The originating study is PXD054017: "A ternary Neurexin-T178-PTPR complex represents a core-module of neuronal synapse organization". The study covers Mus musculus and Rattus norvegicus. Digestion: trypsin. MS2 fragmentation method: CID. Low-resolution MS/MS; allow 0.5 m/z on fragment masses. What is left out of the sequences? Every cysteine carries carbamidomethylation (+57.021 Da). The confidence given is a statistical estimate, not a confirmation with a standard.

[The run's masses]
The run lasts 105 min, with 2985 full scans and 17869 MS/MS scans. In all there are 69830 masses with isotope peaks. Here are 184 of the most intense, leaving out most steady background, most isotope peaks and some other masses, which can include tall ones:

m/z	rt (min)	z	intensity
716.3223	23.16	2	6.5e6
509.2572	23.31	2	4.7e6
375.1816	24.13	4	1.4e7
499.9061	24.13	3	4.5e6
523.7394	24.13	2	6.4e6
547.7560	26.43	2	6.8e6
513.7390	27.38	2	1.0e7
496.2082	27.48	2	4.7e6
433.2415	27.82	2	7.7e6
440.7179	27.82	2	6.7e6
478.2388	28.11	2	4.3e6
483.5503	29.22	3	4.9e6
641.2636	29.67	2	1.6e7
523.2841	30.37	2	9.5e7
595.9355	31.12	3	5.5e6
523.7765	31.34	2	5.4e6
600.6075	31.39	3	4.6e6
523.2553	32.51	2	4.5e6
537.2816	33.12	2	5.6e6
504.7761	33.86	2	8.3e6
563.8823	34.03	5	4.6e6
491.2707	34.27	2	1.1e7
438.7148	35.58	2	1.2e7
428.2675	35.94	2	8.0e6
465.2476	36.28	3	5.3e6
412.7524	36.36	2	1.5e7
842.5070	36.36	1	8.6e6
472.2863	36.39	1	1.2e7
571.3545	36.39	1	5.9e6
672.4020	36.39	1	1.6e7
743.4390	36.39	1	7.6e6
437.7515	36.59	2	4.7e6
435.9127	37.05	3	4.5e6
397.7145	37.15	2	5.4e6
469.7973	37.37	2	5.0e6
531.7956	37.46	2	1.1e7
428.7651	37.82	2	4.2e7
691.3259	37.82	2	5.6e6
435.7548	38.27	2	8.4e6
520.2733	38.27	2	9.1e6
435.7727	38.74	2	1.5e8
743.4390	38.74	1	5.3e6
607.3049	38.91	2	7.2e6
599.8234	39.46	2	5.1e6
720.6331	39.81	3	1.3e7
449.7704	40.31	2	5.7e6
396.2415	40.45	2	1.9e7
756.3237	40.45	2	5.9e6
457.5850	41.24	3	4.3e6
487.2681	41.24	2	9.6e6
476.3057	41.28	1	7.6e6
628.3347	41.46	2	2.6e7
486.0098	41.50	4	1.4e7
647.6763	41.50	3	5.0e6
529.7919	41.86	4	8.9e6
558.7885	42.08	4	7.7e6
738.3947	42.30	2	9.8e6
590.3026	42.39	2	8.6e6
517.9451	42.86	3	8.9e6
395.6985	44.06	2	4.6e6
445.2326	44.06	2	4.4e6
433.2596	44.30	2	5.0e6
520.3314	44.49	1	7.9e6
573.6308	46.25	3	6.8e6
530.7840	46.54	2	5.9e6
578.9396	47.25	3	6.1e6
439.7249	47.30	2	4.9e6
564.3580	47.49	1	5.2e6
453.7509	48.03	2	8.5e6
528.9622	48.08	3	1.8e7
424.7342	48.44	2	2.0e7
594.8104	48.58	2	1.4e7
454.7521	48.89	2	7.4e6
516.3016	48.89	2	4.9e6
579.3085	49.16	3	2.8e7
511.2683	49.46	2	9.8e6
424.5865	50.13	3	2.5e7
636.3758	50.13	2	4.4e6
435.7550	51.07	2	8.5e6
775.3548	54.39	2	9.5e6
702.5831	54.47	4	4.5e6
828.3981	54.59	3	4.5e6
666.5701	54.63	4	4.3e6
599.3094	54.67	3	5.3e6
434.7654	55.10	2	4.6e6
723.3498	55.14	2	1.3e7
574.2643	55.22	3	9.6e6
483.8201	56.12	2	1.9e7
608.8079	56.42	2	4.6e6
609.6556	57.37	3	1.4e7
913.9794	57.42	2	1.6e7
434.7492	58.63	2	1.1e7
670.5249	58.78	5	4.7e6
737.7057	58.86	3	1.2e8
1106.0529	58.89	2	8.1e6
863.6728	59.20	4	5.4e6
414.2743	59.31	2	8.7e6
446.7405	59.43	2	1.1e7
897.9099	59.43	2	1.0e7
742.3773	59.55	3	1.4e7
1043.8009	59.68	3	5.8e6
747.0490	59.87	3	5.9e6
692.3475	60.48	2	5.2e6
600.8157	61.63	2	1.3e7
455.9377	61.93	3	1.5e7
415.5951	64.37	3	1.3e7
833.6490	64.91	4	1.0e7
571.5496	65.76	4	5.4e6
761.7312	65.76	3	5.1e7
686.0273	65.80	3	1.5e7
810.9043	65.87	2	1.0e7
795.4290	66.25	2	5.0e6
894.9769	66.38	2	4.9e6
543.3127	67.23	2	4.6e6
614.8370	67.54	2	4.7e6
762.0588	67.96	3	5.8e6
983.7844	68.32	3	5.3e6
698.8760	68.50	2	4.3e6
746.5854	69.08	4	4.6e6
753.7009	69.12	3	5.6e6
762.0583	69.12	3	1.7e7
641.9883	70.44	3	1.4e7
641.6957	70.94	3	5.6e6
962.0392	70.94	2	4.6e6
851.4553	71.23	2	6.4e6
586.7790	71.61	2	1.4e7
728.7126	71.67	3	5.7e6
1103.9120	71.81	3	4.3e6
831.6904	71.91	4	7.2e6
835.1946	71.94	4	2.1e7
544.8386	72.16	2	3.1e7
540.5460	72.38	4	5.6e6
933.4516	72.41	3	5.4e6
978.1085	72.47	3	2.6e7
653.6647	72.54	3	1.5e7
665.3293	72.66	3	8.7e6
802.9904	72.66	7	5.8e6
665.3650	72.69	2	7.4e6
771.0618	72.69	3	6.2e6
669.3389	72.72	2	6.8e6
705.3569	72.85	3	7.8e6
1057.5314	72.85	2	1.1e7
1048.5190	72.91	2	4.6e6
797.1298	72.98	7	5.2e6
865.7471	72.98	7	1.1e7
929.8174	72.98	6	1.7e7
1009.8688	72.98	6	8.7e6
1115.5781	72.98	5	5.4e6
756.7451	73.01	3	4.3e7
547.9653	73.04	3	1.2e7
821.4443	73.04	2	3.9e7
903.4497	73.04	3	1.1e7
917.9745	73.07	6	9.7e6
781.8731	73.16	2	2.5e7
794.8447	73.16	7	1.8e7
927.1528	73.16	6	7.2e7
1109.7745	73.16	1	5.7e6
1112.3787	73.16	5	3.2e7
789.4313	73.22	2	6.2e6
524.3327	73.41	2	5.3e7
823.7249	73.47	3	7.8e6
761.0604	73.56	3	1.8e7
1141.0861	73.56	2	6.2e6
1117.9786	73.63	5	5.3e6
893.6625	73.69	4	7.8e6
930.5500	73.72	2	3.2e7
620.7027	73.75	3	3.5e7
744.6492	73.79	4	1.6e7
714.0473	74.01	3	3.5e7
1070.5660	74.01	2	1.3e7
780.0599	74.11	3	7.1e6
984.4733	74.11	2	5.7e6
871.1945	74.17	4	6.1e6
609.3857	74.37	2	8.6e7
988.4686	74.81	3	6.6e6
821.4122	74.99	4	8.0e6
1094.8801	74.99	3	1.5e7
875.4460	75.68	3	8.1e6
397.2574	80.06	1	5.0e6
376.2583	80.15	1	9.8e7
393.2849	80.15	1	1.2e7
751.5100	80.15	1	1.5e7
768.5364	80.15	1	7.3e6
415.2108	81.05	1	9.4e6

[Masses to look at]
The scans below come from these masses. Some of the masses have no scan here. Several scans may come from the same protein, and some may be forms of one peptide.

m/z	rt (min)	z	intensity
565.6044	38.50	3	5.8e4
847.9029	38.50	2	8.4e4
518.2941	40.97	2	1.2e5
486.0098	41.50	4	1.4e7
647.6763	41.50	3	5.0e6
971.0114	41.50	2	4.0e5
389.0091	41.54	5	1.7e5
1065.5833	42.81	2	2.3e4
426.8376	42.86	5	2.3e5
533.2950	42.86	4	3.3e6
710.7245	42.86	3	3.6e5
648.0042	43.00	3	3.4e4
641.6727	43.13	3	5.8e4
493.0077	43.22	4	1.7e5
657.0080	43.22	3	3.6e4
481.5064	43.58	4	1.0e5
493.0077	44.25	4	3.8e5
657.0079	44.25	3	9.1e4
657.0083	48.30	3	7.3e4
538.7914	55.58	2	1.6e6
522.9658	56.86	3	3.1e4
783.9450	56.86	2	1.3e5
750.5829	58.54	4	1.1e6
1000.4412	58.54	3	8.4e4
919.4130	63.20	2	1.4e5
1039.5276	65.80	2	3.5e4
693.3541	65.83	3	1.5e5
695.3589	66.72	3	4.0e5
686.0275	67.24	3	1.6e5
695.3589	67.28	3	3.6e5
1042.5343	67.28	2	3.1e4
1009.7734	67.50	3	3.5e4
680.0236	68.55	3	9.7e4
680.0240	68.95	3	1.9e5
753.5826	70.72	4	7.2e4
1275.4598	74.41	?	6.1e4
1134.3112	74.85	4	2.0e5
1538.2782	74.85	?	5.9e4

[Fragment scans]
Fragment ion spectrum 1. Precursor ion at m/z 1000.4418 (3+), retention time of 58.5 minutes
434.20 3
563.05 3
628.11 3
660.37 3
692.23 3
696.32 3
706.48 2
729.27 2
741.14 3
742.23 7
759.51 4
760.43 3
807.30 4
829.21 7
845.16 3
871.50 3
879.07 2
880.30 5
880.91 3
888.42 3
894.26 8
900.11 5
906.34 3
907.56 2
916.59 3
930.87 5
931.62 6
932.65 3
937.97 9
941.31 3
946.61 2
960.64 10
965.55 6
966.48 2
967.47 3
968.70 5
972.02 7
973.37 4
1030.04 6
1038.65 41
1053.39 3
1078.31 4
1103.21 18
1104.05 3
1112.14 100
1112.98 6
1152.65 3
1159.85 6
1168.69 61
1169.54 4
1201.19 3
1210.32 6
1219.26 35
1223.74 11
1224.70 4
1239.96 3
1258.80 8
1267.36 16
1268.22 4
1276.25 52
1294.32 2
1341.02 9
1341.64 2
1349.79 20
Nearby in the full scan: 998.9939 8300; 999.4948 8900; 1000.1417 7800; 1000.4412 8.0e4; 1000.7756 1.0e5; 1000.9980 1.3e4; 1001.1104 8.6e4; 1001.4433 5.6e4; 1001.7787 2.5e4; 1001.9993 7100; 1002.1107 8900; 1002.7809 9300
Labelled peaks:
y3 +CVR: 434.20
y5 +EE: 692.23
y8 +SHH: 1053.39
y15(2+): 930.87
y17(2+) +NT: 1038.65
y18(2+) +F: 1112.14
y19(2+) +L: 1168.69
y21(2+) +NT: 1276.25
y22(2+) +M[Oxidation]: 1349.79
y23(3+) +L: 937.97
y18-H2O(2+): 1103.21
b11-NH3: 1223.74
y20(2+) or b21(2+): 1219.26
y21-H2O(2+) or y21-NH3(2+): 1267.36
y22-NH3(2+) or y22-H2O(2+): 1341.02
b11-NH3 iso1: 1224.70
Potential peptides: {"STLM[Oxidation]NTLFNTTFETEEASHHEECVR": "secure"}

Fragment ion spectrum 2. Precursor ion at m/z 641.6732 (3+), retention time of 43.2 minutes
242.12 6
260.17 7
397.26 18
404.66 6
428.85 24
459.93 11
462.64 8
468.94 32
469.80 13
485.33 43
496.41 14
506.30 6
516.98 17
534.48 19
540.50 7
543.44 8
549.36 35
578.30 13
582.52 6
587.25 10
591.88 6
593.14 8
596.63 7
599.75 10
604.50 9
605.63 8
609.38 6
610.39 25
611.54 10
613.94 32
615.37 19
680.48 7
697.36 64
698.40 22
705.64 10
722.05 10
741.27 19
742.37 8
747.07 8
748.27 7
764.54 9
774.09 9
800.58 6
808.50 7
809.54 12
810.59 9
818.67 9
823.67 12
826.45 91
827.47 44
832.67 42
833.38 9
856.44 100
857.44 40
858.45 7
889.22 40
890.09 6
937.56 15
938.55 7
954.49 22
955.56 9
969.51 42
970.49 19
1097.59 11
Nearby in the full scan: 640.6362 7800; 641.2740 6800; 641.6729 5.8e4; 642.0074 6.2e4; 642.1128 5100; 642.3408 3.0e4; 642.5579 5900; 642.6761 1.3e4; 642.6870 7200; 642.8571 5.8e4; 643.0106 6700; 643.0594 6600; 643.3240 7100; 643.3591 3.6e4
Labelled peaks:
y2 +LK: 260.17
y3 +H: 397.26
y4 +V: 496.41
y5 +N: 610.39
y6 +S: 697.36
y7 +E: 826.45
y8 +Q: 954.49
y9(2+) +L: 534.48
y10(2+) +D: 591.88
b5: 578.30
b6 +Y: 741.27
b7 +D: 856.44
b7(2+): 428.85
b8 +L: 969.51
b8(2+): 485.33
b9 +Q: 1097.59
b9(2+): 549.36
b10(2+) +E: 613.94
b14(2+): 832.67
b15(2+) +L: 889.22
b15(3+): 593.14
y7-H2O: 808.50
y8-H2O(2+): 468.94
b9-H2O(2+): 540.50
y5 iso1: 611.54
y6 iso1: 698.40
b6 iso1: 742.37
b7 iso1: 857.44
y8 iso1: 955.56
b8 iso1: 970.49
Potential peptides: {"LRPQT[Dehydrated]YDLQESNVHLK": "favoured", "LRPQTYD[Dehydrated]LQESNVHLK": "outside chance"}
These differ only in where the modification sits.

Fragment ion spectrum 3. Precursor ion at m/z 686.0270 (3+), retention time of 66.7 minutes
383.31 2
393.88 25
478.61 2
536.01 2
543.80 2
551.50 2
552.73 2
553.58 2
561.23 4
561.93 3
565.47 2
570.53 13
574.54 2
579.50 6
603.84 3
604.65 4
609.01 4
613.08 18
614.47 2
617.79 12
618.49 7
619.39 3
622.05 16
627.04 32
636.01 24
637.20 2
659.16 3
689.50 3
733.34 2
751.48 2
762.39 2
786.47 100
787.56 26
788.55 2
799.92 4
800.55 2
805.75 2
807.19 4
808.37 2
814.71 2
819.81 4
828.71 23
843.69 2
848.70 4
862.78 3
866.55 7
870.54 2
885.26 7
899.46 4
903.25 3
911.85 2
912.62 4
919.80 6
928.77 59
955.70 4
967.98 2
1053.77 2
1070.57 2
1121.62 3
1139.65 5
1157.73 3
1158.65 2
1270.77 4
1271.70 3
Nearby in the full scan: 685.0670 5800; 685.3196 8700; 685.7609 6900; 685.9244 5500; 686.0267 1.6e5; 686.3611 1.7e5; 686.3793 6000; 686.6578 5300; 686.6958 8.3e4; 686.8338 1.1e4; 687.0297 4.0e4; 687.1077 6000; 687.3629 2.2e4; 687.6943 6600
Labelled peaks:
y5: 574.54
y6 +D: 689.50
y7 +P: 786.47
y7(2+): 393.88
y15(2+): 799.92
y16(2+) +G: 828.71
y17(2+) +L: 885.26
y18(2+) +S: 928.77
b8: 751.48
b11(2+) +GFD: 536.01
b12 +S: 1157.73
b12(2+): 579.50
b13 +L: 1270.77
b13(2+): 636.01
b17(2+): 862.78
b4-H2O: 383.31
b12-H2O: 1139.65
b12-H2O(2+): 570.53
b13-H2O(2+): 627.04
y7 iso1: 787.56
b12 iso1: 1158.65
b13 iso1: 1271.70
Potential peptides: {"SLSLGGHVGFDSLPDQLVSK": "secure"}

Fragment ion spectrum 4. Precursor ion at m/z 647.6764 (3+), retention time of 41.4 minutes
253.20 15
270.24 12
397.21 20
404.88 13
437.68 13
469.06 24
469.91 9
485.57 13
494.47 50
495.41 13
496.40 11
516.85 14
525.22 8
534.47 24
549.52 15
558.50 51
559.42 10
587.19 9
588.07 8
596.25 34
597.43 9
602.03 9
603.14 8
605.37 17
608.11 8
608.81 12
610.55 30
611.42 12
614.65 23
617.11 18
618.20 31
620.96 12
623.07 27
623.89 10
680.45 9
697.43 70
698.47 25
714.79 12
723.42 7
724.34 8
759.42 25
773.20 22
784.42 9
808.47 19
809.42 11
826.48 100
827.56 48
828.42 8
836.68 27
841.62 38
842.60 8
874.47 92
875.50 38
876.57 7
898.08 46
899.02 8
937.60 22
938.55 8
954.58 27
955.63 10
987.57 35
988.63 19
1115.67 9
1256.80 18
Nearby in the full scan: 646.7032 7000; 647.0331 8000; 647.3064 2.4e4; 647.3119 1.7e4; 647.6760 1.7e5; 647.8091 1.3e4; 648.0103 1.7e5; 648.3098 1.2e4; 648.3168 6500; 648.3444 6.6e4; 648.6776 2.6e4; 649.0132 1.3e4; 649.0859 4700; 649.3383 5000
Labelled peaks:
y3 +HLK: 397.21
y4 +V: 496.40
y6 +SN: 697.43
y7 +E: 826.48
y8 +Q: 954.58
y9(2+) +L: 534.47
y12(2+) +TYD: 724.34
y14(2+) +PQ: 836.68
b2 +LR: 270.24
b5 +PQT: 596.25
b6 +Y: 759.42
b7 +D: 874.47
b7(2+): 437.68
b8 +L: 987.57
b8(2+): 494.47
b9 +Q: 1115.67
b9(2+): 558.50
b10(2+) +E: 623.07
b12(2+) +SN: 723.42
b13(2+) +V: 773.20
b14(2+) +H: 841.62
b15(2+) +L: 898.08
y6-NH3: 680.45
y7-H2O: 808.47
b2-NH3: 253.20
b9-H2O(2+): 549.52
b5 iso1: 597.43
y6 iso1: 698.47
y7 iso1: 827.56
b7 iso1: 875.50
y8 iso1: 955.63
b8 iso1: 988.63
Potential peptides: {"LRPQTYDLQESNVHLK": "secure"}

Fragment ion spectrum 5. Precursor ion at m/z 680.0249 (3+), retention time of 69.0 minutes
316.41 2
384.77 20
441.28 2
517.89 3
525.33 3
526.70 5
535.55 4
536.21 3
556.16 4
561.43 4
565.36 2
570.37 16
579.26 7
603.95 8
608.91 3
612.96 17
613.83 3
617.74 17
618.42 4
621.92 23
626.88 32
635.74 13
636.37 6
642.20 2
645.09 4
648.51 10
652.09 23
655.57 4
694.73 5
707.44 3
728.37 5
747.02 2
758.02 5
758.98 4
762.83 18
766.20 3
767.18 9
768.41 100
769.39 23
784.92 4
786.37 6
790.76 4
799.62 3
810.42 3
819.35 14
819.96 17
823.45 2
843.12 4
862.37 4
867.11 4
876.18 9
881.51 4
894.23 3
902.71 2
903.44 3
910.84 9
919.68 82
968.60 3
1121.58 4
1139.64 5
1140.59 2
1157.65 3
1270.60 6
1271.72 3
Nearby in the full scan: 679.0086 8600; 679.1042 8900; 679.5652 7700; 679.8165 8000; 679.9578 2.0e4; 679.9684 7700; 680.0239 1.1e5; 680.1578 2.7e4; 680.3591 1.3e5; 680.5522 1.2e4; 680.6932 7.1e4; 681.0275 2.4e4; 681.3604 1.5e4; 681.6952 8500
Compared with scan 3, the neutral mass is about 18.01 Da lighter. The peaks in common include that scan's b12, b12(2+), b13 and b17(2+). Shifted by that mass, divided by the ion's charge: scan 3's y7 to 768.41, y7(2+) to 384.77, y16(2+) to 819.35, y17(2+) to 876.18, y18(2+) to 919.68.
Labelled peaks:
y7: 768.41
y7(2+): 384.77
y8 +L: 881.51
y9 +S: 968.60
y14(2+): 762.83
y16(2+) +GG: 819.35
y17(2+) +L: 876.18
y18(2+) +S: 919.68
b7: 652.09
b12: 1157.65
b12(2+): 579.26
b13 +L: 1270.60
b17(2+): 862.37
b12-H2O(2+): 570.37
b13-H2O(2+): 626.88
y18-H2O(2+) or y18-NH3(2+): 910.84
y7 iso1: 769.39
b13 iso1: 1271.72
Potential peptides: {"SLSLGGHVGFDSLPDQLVS[Dehydrated]K": "favoured", "SLSLGGHVGFDSLPD[Dehydrated]QLVSK": "outside chance"}
These differ only in where the modification sits.

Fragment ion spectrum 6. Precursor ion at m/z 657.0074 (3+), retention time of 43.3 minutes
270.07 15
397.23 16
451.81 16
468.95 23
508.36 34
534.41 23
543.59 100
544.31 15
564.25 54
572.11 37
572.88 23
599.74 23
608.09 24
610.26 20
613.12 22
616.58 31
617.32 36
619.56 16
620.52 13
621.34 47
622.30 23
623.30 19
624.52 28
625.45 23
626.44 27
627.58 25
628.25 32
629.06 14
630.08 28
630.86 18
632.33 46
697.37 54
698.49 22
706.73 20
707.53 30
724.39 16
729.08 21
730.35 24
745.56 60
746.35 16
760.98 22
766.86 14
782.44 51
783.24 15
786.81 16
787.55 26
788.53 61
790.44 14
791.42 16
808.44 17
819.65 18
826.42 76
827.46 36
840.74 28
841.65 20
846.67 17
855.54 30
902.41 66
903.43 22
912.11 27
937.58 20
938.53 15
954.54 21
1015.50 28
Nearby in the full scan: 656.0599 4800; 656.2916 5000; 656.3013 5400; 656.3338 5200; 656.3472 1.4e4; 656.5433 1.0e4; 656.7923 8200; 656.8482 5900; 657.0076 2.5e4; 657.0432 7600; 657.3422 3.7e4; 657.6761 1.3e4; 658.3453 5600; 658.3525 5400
Relative to scan 4, this peptide measures about 27.99 Da heavier. Recurring here: that scan's y3, y6, y7, y8 and y9(2+). Moved by the same mass, divided by the ion's charge: that scan's b7 to 902.41, b7(2+) to 451.81, b8 to 1015.50, b8(2+) to 508.36, b9(2+) to 572.11.
Labelled peaks:
y3 +HLK: 397.23
y5 +NV: 610.26
y6 +S: 697.37
y7 +E: 826.42
y8 +Q: 954.54
y9(2+) +L: 534.41
b7: 902.41
b7(2+): 451.81
b8 +L: 1015.50
b8(2+): 508.36
b9(2+) +Q: 572.11
b13(2+): 786.81
b14(2+) +H: 855.54
b15(2+) +L: 912.11
y7-H2O: 808.44
y6 iso1: 698.49
y7 iso1: 827.46
b7 iso1: 903.43
Potential peptides: {"[Formyl]-LRPQTYDLQESNVHLK": "uncertain", "LRPQT[Formyl]YDLQESNVHLK": "outside chance"}
These differ only in where the modification sits.

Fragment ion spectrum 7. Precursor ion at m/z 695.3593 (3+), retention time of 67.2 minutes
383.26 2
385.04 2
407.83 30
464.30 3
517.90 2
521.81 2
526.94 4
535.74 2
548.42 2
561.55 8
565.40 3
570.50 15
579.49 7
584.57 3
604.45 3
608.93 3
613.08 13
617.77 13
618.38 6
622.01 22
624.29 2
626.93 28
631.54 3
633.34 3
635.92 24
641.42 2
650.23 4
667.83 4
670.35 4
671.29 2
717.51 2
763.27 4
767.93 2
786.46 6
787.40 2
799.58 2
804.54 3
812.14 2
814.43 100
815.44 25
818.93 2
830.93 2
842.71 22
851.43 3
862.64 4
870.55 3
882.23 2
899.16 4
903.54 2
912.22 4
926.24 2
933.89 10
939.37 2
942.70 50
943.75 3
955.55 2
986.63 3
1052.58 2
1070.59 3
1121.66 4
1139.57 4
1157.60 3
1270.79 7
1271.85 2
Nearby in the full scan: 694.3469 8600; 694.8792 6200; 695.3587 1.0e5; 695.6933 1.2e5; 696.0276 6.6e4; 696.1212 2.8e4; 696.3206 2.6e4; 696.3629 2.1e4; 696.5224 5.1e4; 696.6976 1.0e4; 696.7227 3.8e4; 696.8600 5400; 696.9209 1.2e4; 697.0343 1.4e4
Compared with scan 3, the neutral mass is about 28.00 Da heavier. Shared peaks include that scan's b11(2+), b12, b12(2+), b13, b13(2+) and b17(2+). Moved by the same mass, divided by the ion's charge: scan 3's y7 to 814.43, y7(2+) to 407.83, y16(2+) to 842.71, y17(2+) to 899.16, y18(2+) to 942.70.
Labelled peaks:
y7: 814.43
y7(2+): 407.83
y10(2+) +DSL: 565.40
y16(2+): 842.71
y17(2+) +L: 899.16
y18(2+) +S: 942.70
b10: 955.55
b11 +D: 1070.59
b11(2+): 535.74
b12 +S: 1157.60
b12(2+): 579.49
b13 +L: 1270.79
b13(2+): 635.92
b17(2+): 862.64
b18(2+) +V: 912.22
b4-H2O: 383.26
b12-H2O: 1139.57
b12-H2O(2+): 570.50
b13-H2O(2+): 626.93
y18-H2O(2+) or y18-NH3(2+): 933.89
y7 iso1: 815.44
b13 iso1: 1271.85
Potential peptides: {"SLSLGGHVGFDSLPDQLVS[Formyl]K": "probable"}

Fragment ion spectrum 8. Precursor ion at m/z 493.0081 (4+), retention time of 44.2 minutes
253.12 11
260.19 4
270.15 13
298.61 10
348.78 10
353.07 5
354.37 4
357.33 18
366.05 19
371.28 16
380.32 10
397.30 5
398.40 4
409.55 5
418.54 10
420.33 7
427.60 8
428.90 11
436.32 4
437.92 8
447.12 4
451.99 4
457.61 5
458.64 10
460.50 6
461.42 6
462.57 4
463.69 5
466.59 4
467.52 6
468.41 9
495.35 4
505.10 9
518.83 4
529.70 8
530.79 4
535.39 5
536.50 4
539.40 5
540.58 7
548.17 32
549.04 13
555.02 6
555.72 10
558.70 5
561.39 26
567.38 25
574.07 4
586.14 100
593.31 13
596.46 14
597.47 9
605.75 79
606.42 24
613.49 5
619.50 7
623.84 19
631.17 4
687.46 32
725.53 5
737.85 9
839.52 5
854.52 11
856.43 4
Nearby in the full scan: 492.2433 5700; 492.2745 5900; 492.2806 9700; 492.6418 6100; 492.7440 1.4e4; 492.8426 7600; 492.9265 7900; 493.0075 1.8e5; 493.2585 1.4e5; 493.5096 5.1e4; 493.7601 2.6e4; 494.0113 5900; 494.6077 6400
Relative to scan 4, this peptide measures about 28.00 Da heavier. Shared peaks include scan 4's b2, b5, b7(2+) and y3. Moved by the same mass, divided by the ion's charge: that scan's y6 to 725.53, y7 to 854.52, y9(2+) to 548.17.
Labelled peaks:
y2 +LK: 260.19
y3 +H: 397.30
y6 +S[Formyl]NV: 725.53
y7 +E: 854.52
y9(2+) +LQ: 548.17
y9(3+): 366.05
y10(2+) +D: 605.75
y11(2+) +Y: 687.46
b2 +LR: 270.15
b4 +PQ: 495.35
b5 +T: 596.46
b7(2+) +YD: 437.92
y5-NH3: 593.31
b6(2+) or y3-NH3: 380.32
y12(2+) or b12(2+): 737.85
Potential peptides: {"LRPQTYDLQES[Formyl]NVHLK": "probable"}

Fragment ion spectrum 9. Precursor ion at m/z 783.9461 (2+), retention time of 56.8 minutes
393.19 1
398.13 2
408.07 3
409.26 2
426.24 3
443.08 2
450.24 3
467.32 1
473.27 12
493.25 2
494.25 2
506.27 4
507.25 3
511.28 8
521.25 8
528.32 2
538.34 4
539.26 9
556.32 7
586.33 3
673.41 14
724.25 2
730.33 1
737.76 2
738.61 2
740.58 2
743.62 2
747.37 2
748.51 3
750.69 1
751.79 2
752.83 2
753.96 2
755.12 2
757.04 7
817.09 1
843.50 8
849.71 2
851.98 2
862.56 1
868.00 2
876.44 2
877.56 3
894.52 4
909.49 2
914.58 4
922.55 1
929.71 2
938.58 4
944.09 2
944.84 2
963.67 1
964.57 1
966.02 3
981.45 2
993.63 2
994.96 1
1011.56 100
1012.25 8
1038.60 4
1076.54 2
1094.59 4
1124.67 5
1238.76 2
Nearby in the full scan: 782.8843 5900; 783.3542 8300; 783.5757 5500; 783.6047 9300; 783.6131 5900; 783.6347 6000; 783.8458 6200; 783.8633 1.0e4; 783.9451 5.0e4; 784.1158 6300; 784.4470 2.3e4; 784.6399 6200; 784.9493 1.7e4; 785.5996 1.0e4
Labelled peaks:
y5: 473.27
y6 +L: 586.33
y7 +S: 673.41
y9 +GI: 843.50
y10 +A: 914.58
y11 +P: 1011.56
y11(2+): 506.27
y12 +L: 1124.67
y13 +N: 1238.76
b6: 556.32
b10: 894.52
b12 +SL: 1094.59
y11-H2O: 993.63
b5-NH3: 426.24
b6-H2O: 538.34
b6-NH3: 539.26
b10-NH3: 877.56
b12-H2O: 1076.54
Potential peptides: {"LGASNLPAGISLPASAK": "secure"}

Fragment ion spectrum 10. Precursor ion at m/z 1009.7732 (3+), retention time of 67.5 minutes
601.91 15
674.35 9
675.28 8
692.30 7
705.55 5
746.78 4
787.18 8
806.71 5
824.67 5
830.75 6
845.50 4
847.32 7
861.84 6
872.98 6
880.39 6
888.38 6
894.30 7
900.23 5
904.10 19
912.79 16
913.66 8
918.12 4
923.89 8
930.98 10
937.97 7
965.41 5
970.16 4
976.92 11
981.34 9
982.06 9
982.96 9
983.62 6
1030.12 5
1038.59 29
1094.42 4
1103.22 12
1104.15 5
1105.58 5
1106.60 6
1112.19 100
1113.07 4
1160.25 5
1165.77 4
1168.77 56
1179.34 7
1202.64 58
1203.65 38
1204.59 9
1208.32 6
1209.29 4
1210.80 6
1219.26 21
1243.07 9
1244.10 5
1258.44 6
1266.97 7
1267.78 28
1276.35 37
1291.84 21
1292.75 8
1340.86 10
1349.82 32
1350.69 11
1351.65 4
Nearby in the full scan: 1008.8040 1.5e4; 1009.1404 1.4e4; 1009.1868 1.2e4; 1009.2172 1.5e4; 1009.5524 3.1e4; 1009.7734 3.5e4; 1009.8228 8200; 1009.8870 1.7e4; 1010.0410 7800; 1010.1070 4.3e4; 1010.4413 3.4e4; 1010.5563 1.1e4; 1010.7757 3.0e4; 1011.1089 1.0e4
Labelled peaks:
y14(2+): 880.39
y15(2+) +T: 930.98
y16(2+) +T: 981.34
y17(2+) +N: 1038.59
y18(2+) +F: 1112.19
y20(2+) +TL: 1219.26
y21(2+) +N: 1276.35
y22(2+) +M[Oxidation]: 1349.82
y18-H2O(2+): 1103.22
b6-H2O or y5-H2O: 674.35
y19(2+) or b20(2+): 1168.77
Potential peptides: {"[Formyl]-STLM[Oxidation]NTLFNTTFETEEASHHEECVR": "outside chance", "S[Formyl]TLM[Oxidation]NTLFNTTFETEEASHHEECVR": "outside chance", "ST[Formyl]LM[Oxidation]NTLFNTTFETEEASHHEECVR": "outside chance"}
These differ only in where the modification sits.

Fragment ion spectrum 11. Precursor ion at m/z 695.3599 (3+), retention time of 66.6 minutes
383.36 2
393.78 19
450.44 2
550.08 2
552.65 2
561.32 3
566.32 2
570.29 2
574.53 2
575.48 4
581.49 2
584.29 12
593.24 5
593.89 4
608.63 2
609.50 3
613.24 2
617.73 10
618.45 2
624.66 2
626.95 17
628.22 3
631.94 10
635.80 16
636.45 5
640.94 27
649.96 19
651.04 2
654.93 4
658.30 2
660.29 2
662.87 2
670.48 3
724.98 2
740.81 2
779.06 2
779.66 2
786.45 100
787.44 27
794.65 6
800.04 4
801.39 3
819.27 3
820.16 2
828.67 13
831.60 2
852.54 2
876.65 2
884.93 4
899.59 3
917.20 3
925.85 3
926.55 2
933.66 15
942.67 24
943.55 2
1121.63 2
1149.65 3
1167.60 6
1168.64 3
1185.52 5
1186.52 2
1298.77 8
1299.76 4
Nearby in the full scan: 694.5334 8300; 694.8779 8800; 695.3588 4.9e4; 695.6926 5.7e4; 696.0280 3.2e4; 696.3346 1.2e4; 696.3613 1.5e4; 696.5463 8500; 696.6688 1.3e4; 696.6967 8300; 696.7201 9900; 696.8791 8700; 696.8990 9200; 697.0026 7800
Against scan 3, this peptide measures about 28.00 Da heavier. The peaks in common include that scan's y5, y7, y7(2+), y15(2+), y16(2+) and y17(2+). Moved by the same mass, divided by the ion's charge: that scan's b12 to 1185.52, b12(2+) to 593.24, b13 to 1298.77, b13(2+) to 649.96, y18(2+) to 942.67.
Labelled peaks:
y5: 574.53
y7 +PD: 786.45
y7(2+): 393.78
y8 +L: 899.59
y15(2+): 800.04
y16(2+) +G: 828.67
y17(2+) +L: 884.93
y18(2+) +S[Formyl]: 942.67
b12: 1185.52
b12(2+): 593.24
b13 +L: 1298.77
b13(2+): 649.96
y18-H2O(2+): 933.66
b12-H2O: 1167.60
b12-H2O(2+): 584.29
b13-H2O(2+): 640.94
y7 iso1: 787.44
b12-H2O iso1: 1168.64
b12 iso1: 1186.52
b13 iso1: 1299.76
Potential peptides: {"SLS[Formyl]LGGHVGFDSLPDQLVSK": "uncertain", "[Formyl]-SLSLGGHVGFDSLPDQLVSK": "outside chance", "S[Formyl]LSLGGHVGFDSLPDQLVSK": "outside chance"}
These differ only in where the modification sits.

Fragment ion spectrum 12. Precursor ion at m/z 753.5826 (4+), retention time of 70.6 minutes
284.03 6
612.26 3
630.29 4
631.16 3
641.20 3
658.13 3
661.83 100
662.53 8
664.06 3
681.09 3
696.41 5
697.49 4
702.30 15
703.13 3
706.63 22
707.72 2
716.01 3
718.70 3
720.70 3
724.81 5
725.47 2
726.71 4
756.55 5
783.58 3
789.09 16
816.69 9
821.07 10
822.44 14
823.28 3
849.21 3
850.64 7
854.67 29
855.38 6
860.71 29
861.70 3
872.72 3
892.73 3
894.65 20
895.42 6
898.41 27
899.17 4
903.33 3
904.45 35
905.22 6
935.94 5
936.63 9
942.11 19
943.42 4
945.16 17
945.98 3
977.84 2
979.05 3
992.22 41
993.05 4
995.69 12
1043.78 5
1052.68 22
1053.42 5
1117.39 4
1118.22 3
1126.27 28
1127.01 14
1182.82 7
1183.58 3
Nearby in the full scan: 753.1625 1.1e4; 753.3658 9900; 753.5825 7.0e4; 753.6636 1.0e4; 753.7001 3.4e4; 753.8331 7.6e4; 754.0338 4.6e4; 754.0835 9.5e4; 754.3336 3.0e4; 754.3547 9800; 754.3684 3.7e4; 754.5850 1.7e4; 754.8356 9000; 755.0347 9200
Labelled peaks:
y12(2+): 756.55
y13(2+) +E: 821.07
y14(2+) +F: 894.65
y15(2+) +T: 945.16
y16(2+) +T: 995.69
y17(2+) +N: 1052.68
y17(3+): 702.30
y18(2+) +F: 1126.27
y19(3+) +L: 789.09
y20(3+) +T: 822.44
y21(3+) +N: 860.71
y22(3+) +M: 904.45
y23(3+) +L: 942.11
Potential peptides: {"STLMNTLFNTTFETEEAS[Formyl]HHEECVR": "uncertain", "STLMNTLFNTTFET[Formyl]EEASHHEECVR": "outside chance"}
These differ only in where the modification sits.

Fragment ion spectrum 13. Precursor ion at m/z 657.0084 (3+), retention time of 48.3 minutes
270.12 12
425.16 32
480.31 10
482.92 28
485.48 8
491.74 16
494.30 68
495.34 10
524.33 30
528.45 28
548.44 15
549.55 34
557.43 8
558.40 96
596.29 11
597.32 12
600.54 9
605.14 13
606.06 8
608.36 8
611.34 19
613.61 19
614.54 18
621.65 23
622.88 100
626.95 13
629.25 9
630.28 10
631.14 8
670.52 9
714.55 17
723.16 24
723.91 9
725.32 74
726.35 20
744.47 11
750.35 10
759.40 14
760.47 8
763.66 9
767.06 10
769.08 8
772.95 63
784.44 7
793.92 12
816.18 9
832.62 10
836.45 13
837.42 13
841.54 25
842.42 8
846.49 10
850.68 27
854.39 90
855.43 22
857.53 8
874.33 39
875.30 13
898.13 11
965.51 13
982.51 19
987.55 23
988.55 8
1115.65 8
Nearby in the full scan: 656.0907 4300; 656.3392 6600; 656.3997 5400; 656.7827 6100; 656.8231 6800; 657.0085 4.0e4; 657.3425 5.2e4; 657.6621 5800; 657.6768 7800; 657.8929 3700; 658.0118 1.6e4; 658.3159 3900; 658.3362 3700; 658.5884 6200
Labelled peaks: none made
Potential peptides: no reliable match

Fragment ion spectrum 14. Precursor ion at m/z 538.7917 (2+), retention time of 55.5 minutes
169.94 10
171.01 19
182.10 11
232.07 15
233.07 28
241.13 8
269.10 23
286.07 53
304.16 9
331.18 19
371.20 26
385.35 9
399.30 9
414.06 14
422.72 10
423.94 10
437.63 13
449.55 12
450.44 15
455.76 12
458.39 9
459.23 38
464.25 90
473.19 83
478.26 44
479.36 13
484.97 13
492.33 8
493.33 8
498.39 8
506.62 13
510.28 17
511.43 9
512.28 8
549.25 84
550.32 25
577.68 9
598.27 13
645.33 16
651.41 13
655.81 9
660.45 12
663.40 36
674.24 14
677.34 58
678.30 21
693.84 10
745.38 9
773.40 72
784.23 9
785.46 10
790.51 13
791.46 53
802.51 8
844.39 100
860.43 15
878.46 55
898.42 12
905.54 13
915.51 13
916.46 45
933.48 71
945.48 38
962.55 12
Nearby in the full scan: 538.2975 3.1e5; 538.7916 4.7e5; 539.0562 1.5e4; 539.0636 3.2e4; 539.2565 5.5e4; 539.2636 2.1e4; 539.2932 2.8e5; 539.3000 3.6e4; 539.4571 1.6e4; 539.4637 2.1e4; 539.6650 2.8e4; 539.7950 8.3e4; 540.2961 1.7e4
Labelled peaks:
y2 +GR: 232.07
y3 +V: 331.18
y4 +F: 478.26
y5 +A: 549.25
y6 +Q: 677.34
y7 +L: 790.51
y8 +D: 905.54
y9 +G: 962.55
b2 +IG: 171.01
b3 +D: 286.07
b4 +L: 399.30
b6 +QA: 598.27
b7 +F: 745.38
b8 +V: 844.39
b5-NH3: 510.28
a4: 371.20
y4 iso1: 479.36
y5 iso1: 550.32
y6 iso1: 678.30
Potential peptides: {"IGDLQAFVGR selected as M+1": "probable"}

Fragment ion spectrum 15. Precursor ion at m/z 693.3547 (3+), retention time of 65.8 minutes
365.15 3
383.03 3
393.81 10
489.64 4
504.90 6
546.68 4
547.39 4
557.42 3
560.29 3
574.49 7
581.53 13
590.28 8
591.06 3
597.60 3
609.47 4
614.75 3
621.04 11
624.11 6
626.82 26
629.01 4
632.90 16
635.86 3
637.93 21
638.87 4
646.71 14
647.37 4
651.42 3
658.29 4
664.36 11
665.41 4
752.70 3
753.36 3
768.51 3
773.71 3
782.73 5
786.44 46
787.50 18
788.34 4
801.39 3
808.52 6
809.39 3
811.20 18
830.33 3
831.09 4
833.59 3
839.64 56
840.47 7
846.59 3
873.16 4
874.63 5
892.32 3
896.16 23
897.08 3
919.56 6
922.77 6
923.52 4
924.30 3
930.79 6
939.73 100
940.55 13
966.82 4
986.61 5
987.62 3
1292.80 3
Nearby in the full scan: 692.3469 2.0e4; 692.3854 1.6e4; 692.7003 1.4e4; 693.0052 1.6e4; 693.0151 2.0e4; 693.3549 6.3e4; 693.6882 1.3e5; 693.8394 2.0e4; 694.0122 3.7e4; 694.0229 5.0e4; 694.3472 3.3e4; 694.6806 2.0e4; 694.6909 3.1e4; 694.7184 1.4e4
Compared with scan 3, this peptide measures about 21.98 Da heavier. Recurring here: that scan's y5, y7 and y7(2+). Shifted by that mass, divided by the ion's charge: scan 3's b12(2+) to 590.28, b13 to 1292.80, b13(2+) to 646.71, y15(2+) to 811.20, y16(2+) to 839.64.
Labelled peaks:
y5: 574.49
y7 +PD: 786.44
y7(2+): 393.81
y9 +SL: 986.61
y11(2+) +FD[Cation:Na]: 635.86
y12(2+) +G: 664.36
y15(2+) +GHV: 811.20
y16(2+) +G: 839.64
y17(2+) +L: 896.16
y18(2+) +S: 939.73
b9: 808.52
b12(2+) +FD[Cation:Na]S: 590.28
b13 +L: 1292.80
b13(2+): 646.71
y5-NH3: 557.42
y7-H2O: 768.51
b12-H2O(2+): 581.53
b13-H2O(2+): 637.93
y18-H2O(3+) or y18-NH3(3+): 621.04
y18(3+) or y11-H2O(2+): 626.82
y7 iso1: 787.50
b9 iso1: 809.39
y9 iso1: 987.62
Potential peptides: {"SLSLGGHVGFDSLPDQLVSK + a sodium ion in place of a proton (+21.982 Da) (site open)": "probable"}

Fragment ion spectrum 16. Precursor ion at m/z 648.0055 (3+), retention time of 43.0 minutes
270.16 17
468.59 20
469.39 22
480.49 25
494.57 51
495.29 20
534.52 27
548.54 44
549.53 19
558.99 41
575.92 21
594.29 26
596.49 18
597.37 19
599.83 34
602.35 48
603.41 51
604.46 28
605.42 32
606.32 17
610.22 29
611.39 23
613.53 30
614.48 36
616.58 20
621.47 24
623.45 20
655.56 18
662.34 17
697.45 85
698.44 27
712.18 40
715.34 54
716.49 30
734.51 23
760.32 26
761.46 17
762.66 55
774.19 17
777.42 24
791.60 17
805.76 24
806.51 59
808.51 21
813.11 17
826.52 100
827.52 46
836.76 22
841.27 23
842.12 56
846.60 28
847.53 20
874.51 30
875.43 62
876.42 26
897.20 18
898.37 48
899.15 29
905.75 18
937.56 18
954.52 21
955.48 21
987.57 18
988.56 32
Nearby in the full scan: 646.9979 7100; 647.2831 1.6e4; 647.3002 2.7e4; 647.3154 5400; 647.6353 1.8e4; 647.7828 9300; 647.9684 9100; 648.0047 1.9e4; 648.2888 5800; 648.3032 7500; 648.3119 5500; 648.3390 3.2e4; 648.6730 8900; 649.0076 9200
Against scan 4, this peptide measures about 0.99 Da heavier. The peaks in common include that scan's b2, b9(2+), b10(2+), b15(2+), y6, y7, y8 and y9(2+).
Labelled peaks:
y6: 697.45
y7 +E: 826.52
y8 +Q: 954.52
y9(2+) +L: 534.52
b2 +LR: 270.16
b5 +PQ[Deamidated]T: 597.37
b7 +YD: 875.43
b8 +L: 988.56
b9(2+) +Q: 558.99
b10(2+) +E: 623.45
b14(2+): 842.12
b15(2+) +L: 898.37
y7-H2O: 808.51
y8-NH3: 937.56
b10-H2O(2+): 614.48
y6 iso1: 698.44
y7 iso1: 827.52
b7 iso1: 876.42
Potential peptides: {"LRPQ[Deamidated]TYDLQESNVHLK": "favoured", "LRPQTYDLQ[Deamidated]ESNVHLK": "outside chance"}
These differ only in where the modification sits.

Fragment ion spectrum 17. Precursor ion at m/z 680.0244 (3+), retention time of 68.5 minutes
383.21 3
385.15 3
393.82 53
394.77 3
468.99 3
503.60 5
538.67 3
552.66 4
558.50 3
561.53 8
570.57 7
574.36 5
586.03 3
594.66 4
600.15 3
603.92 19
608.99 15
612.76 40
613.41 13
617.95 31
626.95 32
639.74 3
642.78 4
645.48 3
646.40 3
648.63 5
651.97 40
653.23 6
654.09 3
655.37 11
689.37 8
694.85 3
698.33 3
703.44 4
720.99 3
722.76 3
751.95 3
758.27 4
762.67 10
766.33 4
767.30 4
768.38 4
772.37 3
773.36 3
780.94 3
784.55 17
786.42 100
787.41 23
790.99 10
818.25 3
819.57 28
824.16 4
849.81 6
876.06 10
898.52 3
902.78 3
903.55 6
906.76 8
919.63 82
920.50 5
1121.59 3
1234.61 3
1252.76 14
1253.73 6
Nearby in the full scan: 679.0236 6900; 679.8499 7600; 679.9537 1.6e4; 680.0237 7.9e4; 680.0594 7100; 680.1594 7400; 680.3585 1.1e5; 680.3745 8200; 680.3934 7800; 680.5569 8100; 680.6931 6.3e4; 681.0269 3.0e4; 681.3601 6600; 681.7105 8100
Labelled peaks:
y5: 574.36
y6 +D: 689.37
y7 +P: 786.42
y7(2+): 393.82
y14(2+): 762.67
y15(2+) +G: 790.99
y16(2+) +G: 819.57
y17(2+) +L: 876.06
y18(2+) +S: 919.63
y18(3+): 613.41
b13: 1252.76
b13(2+): 626.95
b4-H2O: 383.21
b12-H2O(2+): 561.53
b13-H2O: 1234.61
b13-H2O(2+): 617.95
y7 iso1: 787.41
b13 iso1: 1253.73
Potential peptides: {"SLSLGGHVGFD[Dehydrated]SLPDQLVSK": "outside chance", "SLSLGGHVGFDS[Dehydrated]LPDQLVSK": "outside chance"}
These differ only in where the modification sits.

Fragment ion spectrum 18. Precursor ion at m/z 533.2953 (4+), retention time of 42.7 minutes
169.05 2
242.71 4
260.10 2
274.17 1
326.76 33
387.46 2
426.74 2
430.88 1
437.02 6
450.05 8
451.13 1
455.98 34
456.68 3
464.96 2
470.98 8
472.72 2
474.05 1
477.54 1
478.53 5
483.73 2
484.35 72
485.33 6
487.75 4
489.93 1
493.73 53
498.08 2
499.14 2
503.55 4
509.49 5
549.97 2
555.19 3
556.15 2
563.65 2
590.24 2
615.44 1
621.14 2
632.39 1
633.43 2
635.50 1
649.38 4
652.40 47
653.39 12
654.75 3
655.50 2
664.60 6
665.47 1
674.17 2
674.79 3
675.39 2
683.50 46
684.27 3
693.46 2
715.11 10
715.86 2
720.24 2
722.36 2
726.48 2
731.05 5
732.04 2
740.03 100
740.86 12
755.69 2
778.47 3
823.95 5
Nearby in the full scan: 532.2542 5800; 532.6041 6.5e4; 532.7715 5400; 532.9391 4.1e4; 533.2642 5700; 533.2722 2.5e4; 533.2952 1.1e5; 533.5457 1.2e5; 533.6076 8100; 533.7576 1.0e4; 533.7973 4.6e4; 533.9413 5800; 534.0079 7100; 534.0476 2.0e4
Labelled peaks:
y4: 484.35
y5 +A: 555.19
y9(2+): 493.73
y10(2+) +I: 549.97
b6: 655.50
b13(2+): 715.11
Potential peptides: {"LNRTAVTEFILLGFAPDPR": "probable"}

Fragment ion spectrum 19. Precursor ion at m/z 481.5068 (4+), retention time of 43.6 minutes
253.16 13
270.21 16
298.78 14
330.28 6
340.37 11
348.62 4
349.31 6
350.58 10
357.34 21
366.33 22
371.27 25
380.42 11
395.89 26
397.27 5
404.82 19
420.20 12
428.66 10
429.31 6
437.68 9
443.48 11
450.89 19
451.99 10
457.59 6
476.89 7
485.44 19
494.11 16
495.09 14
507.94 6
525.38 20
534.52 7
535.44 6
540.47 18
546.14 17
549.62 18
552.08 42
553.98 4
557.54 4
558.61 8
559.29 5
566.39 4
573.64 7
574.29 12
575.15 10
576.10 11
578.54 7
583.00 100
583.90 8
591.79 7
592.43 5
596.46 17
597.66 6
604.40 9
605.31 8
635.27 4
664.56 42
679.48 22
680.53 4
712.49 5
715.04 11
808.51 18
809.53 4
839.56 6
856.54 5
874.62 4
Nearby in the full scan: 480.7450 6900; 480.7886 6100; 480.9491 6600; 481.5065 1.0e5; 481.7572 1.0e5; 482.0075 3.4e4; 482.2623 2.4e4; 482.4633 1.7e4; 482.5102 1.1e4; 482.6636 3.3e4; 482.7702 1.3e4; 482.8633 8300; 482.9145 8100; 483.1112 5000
Labelled peaks:
y3 +HLK: 397.27
y6 +S[Dehydrated]NV: 679.48
y6(2+): 340.37
y7 +E: 808.51
y7(2+): 404.82
y9(2+) +LQ: 525.38
y10(2+) +D: 583.00
y11(2+) +Y: 664.56
y12(2+) +T: 715.04
y14(3+) +PQ: 552.08
b2 +LR: 270.21
b5 +PQT: 596.46
b5(2+): 298.78
b6(2+) +Y: 380.42
b7 +D: 874.62
b9(2+) +LQ: 558.61
y5-H2O: 592.43
b3-H2O: 349.31
b7-H2O: 856.54
b8-H2O(2+): 485.44
y6 iso1: 680.53
y7 iso1: 809.53
Potential peptides: {"LRPQTYDLQES[Dehydrated]NVHLK": "uncertain", "LRPQTYDLQE[Dehydrated]SNVHLK": "outside chance"}
These differ only in where the modification sits.

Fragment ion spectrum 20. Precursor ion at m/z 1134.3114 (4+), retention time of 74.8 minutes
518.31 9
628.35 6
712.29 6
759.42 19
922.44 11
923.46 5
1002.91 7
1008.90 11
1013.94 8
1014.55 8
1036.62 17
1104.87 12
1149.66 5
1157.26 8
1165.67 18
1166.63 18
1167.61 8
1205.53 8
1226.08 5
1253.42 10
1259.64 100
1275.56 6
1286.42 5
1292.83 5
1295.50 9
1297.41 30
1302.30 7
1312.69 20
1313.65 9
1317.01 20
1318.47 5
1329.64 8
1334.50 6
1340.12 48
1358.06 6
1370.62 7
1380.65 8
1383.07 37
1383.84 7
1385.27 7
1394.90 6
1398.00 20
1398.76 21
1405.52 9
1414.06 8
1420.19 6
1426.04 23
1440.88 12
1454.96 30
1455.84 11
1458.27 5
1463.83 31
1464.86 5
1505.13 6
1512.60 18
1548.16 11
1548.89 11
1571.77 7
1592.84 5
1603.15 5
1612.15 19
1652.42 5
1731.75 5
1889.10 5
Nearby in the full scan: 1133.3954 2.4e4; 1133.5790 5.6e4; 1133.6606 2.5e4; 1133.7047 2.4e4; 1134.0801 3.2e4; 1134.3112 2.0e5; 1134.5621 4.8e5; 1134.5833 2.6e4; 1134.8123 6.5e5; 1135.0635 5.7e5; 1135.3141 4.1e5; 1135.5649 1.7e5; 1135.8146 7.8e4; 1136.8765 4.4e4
Labelled peaks:
y4: 518.31
y6 +LQ: 759.42
y7 +Y: 922.44
y8 +N: 1036.62
y9 +E: 1165.67
y10 +F: 1312.69
y11 +Q: 1440.88
b7: 712.29
b13: 1329.64
b15 +NK: 1571.77
b18 +DDS: 1889.10
b20(2+) +YR: 1104.87
b24(2+): 1317.01
b26(2+) +YI: 1454.96
b27(2+) +D: 1512.60
b27(3+): 1008.90
b28(2+) +A: 1548.16
b29(2+) +Q: 1612.15
b34(3+): 1297.41
b35(3+) +Q: 1340.12
b36(3+) +E: 1383.07
b37(3+) +E: 1426.04
b38(3+) +L: 1463.83
y5-H2O: 628.35
b23(2+) or b33(3+): 1259.64
y7 iso1: 923.46
y10 iso1: 1313.65
Potential peptides: {"LTIVDAVGFGDQINKDDSYRPIVDYIDAQFENYLQEELK": "secure"}

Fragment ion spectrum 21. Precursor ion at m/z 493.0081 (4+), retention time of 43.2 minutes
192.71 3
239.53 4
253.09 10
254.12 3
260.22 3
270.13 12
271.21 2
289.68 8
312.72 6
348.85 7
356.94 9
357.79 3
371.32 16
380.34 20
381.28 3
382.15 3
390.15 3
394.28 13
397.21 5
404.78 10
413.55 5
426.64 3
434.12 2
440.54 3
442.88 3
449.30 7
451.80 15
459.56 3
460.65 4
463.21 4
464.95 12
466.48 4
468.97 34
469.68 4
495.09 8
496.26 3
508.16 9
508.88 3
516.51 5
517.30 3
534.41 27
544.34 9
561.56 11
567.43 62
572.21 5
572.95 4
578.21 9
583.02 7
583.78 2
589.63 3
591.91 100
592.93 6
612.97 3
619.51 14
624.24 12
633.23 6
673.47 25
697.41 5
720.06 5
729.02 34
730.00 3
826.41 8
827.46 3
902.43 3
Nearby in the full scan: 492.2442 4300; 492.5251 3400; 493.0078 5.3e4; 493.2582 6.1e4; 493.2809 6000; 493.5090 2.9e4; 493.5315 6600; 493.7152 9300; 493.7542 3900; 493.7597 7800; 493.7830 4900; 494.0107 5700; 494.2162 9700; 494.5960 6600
Same precursor as scan 8. A modification may sit on another residue here, which would move the fragments between the two sites. Shared peaks include scan 8's b2, b4, y2 and y3.
Labelled peaks:
y2 +LK: 260.22
y3 +H: 397.21
y6 +SNV: 697.41
y7 +E: 826.41
y9(2+) +LQ: 534.41
y10(2+) +D: 591.91
y11(2+) +Y: 673.47
y14(3+) +PQT[Formyl]: 567.43
y15(3+) +R: 619.51
b2 +LR: 270.13
b4 +PQ: 495.09
b5 +T[Formyl]: 624.24
b6(2+) +Y: 394.28
b7 +D: 902.43
b7(2+): 451.80
b8(2+) +L: 508.16
b9(2+) +Q: 572.21
y8-H2O(2+): 468.97
b2-NH3: 253.09
y7 iso1: 827.46
Potential peptides: {"LRPQT[Formyl]YDLQESNVHLK": "favoured", "[Formyl]-LRPQTYDLQESNVHLK": "outside chance"}
These differ only in where the modification sits.

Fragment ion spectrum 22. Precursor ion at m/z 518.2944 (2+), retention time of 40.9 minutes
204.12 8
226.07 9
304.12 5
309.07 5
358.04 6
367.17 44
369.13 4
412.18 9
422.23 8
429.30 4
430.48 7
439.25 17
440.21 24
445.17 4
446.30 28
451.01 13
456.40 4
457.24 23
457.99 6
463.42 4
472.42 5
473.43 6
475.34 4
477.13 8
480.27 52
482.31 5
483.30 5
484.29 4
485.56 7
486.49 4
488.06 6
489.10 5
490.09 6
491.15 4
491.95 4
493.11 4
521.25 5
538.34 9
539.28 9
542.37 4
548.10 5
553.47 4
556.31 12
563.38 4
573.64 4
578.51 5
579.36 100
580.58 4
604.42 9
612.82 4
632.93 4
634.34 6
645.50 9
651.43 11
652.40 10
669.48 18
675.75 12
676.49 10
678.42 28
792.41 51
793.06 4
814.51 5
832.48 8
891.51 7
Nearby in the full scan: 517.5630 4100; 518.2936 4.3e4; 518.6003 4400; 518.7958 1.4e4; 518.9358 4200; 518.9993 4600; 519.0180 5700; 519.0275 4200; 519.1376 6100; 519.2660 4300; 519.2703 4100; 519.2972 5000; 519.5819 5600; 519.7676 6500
Labelled peaks:
y2 +GK: 204.12
y3 +Y: 367.17
y4 +I: 480.27
y5 +V: 579.36
y6 +V: 678.42
y7 +N: 792.41
y8 +V: 891.51
y8(2+): 446.30
b5: 457.24
b6 +V: 556.31
b7 +I: 669.48
b8 +Y: 832.48
b3-H2O: 226.07
b5-H2O: 439.25
b5-NH3: 440.21
b6-H2O: 538.34
b7-H2O: 651.43
b8-H2O: 814.51
a5: 429.30
Potential peptides: {"GSVNVVIYGK": "secure"}

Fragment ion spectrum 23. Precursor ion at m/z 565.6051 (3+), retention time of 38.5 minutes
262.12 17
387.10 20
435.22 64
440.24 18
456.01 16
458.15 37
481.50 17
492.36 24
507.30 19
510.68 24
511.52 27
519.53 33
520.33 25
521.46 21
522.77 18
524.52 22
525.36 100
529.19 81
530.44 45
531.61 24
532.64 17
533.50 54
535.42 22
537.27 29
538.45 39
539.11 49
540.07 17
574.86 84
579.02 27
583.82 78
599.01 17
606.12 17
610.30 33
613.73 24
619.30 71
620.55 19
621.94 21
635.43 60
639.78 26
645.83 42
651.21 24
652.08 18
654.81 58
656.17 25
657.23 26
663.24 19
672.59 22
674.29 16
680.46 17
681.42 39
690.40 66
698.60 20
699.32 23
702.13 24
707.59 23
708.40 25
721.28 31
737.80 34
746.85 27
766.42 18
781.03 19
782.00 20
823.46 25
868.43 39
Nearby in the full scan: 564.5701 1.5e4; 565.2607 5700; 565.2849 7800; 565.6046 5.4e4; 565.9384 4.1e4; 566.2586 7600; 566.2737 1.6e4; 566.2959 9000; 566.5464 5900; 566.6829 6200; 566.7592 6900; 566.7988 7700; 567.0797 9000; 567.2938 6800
Labelled peaks:
y4: 435.22
y6 +SL: 635.43
y7 +M: 766.42
y8 +G: 823.46
y10(2+) +QS: 519.53
y11(2+) +Q: 583.82
y12(2+) +A: 619.30
y13(2+) +A: 654.81
y14(2+) +A: 690.40
y15(2+) +I: 746.85
b4: 387.10
b5 +A: 458.15
b6 +A: 529.19
b7 +Q: 657.23
b14(2+): 674.29
b5-H2O: 440.24
Potential peptides: {"SDIAAAQQSGMSLSNSK": "secure"}

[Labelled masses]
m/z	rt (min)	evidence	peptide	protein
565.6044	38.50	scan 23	SDIAAAQQSGMSLSNSK	Septin8
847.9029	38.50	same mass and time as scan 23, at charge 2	SDIAAAQQSGMSLSNSK	Septin8
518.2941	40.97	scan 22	GSVNVVIYGK	Rapgef4
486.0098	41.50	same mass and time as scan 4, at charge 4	LRPQTYDLQESNVHLK	Septin8
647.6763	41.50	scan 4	LRPQTYDLQESNVHLK	Septin8
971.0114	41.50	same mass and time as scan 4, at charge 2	LRPQTYDLQESNVHLK	Septin8
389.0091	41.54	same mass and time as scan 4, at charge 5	LRPQTYDLQESNVHLK	Septin8
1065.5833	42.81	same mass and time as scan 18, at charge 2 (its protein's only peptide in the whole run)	LNRTAVTEFILLGFAPDPR	Or13p9 (rests on one peptide)
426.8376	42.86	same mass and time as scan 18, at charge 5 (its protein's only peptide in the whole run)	LNRTAVTEFILLGFAPDPR	Or13p9 (rests on one peptide)
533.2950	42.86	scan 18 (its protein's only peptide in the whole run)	LNRTAVTEFILLGFAPDPR	Or13p9 (rests on one peptide)
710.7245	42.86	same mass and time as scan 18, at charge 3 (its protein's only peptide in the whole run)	LNRTAVTEFILLGFAPDPR	Or13p9 (rests on one peptide)
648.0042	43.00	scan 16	LRPQ[Deamidated]TYDLQESNVHLK (site uncertain)	Septin8
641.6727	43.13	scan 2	LRPQT[Dehydrated]YDLQESNVHLK (site uncertain)	Septin8
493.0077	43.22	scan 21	LRPQT[Formyl]YDLQESNVHLK (site uncertain)	Septin8
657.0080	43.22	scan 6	[Formyl]-LRPQTYDLQESNVHLK (site uncertain)	Septin8
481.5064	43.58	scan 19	LRPQTYDLQES[Dehydrated]NVHLK (only a guess)	Septin8, if the peptide is right
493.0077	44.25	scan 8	LRPQTYDLQES[Formyl]NVHLK	Septin8
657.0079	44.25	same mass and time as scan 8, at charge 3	LRPQTYDLQES[Formyl]NVHLK	Septin8
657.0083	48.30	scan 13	unknown	-
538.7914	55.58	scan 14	IGDLQAFVGR selected as M+1	Slc3a2
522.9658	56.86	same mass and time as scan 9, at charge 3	LGASNLPAGISLPASAK	Slc3a2
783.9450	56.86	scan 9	LGASNLPAGISLPASAK	Slc3a2
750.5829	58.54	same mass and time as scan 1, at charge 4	STLM[Oxidation]NTLFNTTFETEEASHHEECVR	Septin8
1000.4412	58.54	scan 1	STLM[Oxidation]NTLFNTTFETEEASHHEECVR	Septin8
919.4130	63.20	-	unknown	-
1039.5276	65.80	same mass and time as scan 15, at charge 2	SLSLGGHVGFDSLPDQLVSK with a sodium ion in place of a proton (+21.982 Da); the site is not settled	Septin8
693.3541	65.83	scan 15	SLSLGGHVGFDSLPDQLVSK with a sodium ion in place of a proton (+21.982 Da) (unlocalised)	Septin8
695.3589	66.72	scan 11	SLS[Formyl]LGGHVGFDSLPDQLVSK (site uncertain)	Septin8
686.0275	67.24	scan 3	SLSLGGHVGFDSLPDQLVSK	Septin8
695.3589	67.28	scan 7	SLSLGGHVGFDSLPDQLVS[Formyl]K	Septin8
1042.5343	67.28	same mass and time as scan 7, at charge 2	SLSLGGHVGFDSLPDQLVS[Formyl]K	Septin8
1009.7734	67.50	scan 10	[Formyl]-STLM[Oxidation]NTLFNTTFETEEASHHEECVR (only a guess)	Septin8, if the peptide is right
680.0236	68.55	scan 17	SLSLGGHVGFD[Dehydrated]SLPDQLVSK (only a guess)	Septin8, if the peptide is right
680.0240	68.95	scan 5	SLSLGGHVGFDSLPDQLVS[Dehydrated]K (site uncertain)	Septin8
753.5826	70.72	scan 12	STLMNTLFNTTFETEEAS[Formyl]HHEECVR (uncertain)	Septin8, if the peptide is right
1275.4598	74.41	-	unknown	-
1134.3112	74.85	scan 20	LTIVDAVGFGDQINKDDSYRPIVDYIDAQFENYLQEELK	Septin8
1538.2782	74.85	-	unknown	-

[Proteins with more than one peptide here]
- Scans 1, 2, 3, 4, 5, 6, 7, 8, 11, 15, 16, 20 and 21: 4 peptides of Septin-8 (Septin8, Q8CHH9). These scans cover residues 18-37 and 58-137 of its 429 residues. Scans 10, 12, 17 and 19 may belong here too.
- Scans 9 and 14: 2 peptides of Amino acid transporter heavy chain SLC3A2 (Slc3a2, P10852). These scans cover residues 120-129 and 471-487 of its 526 residues.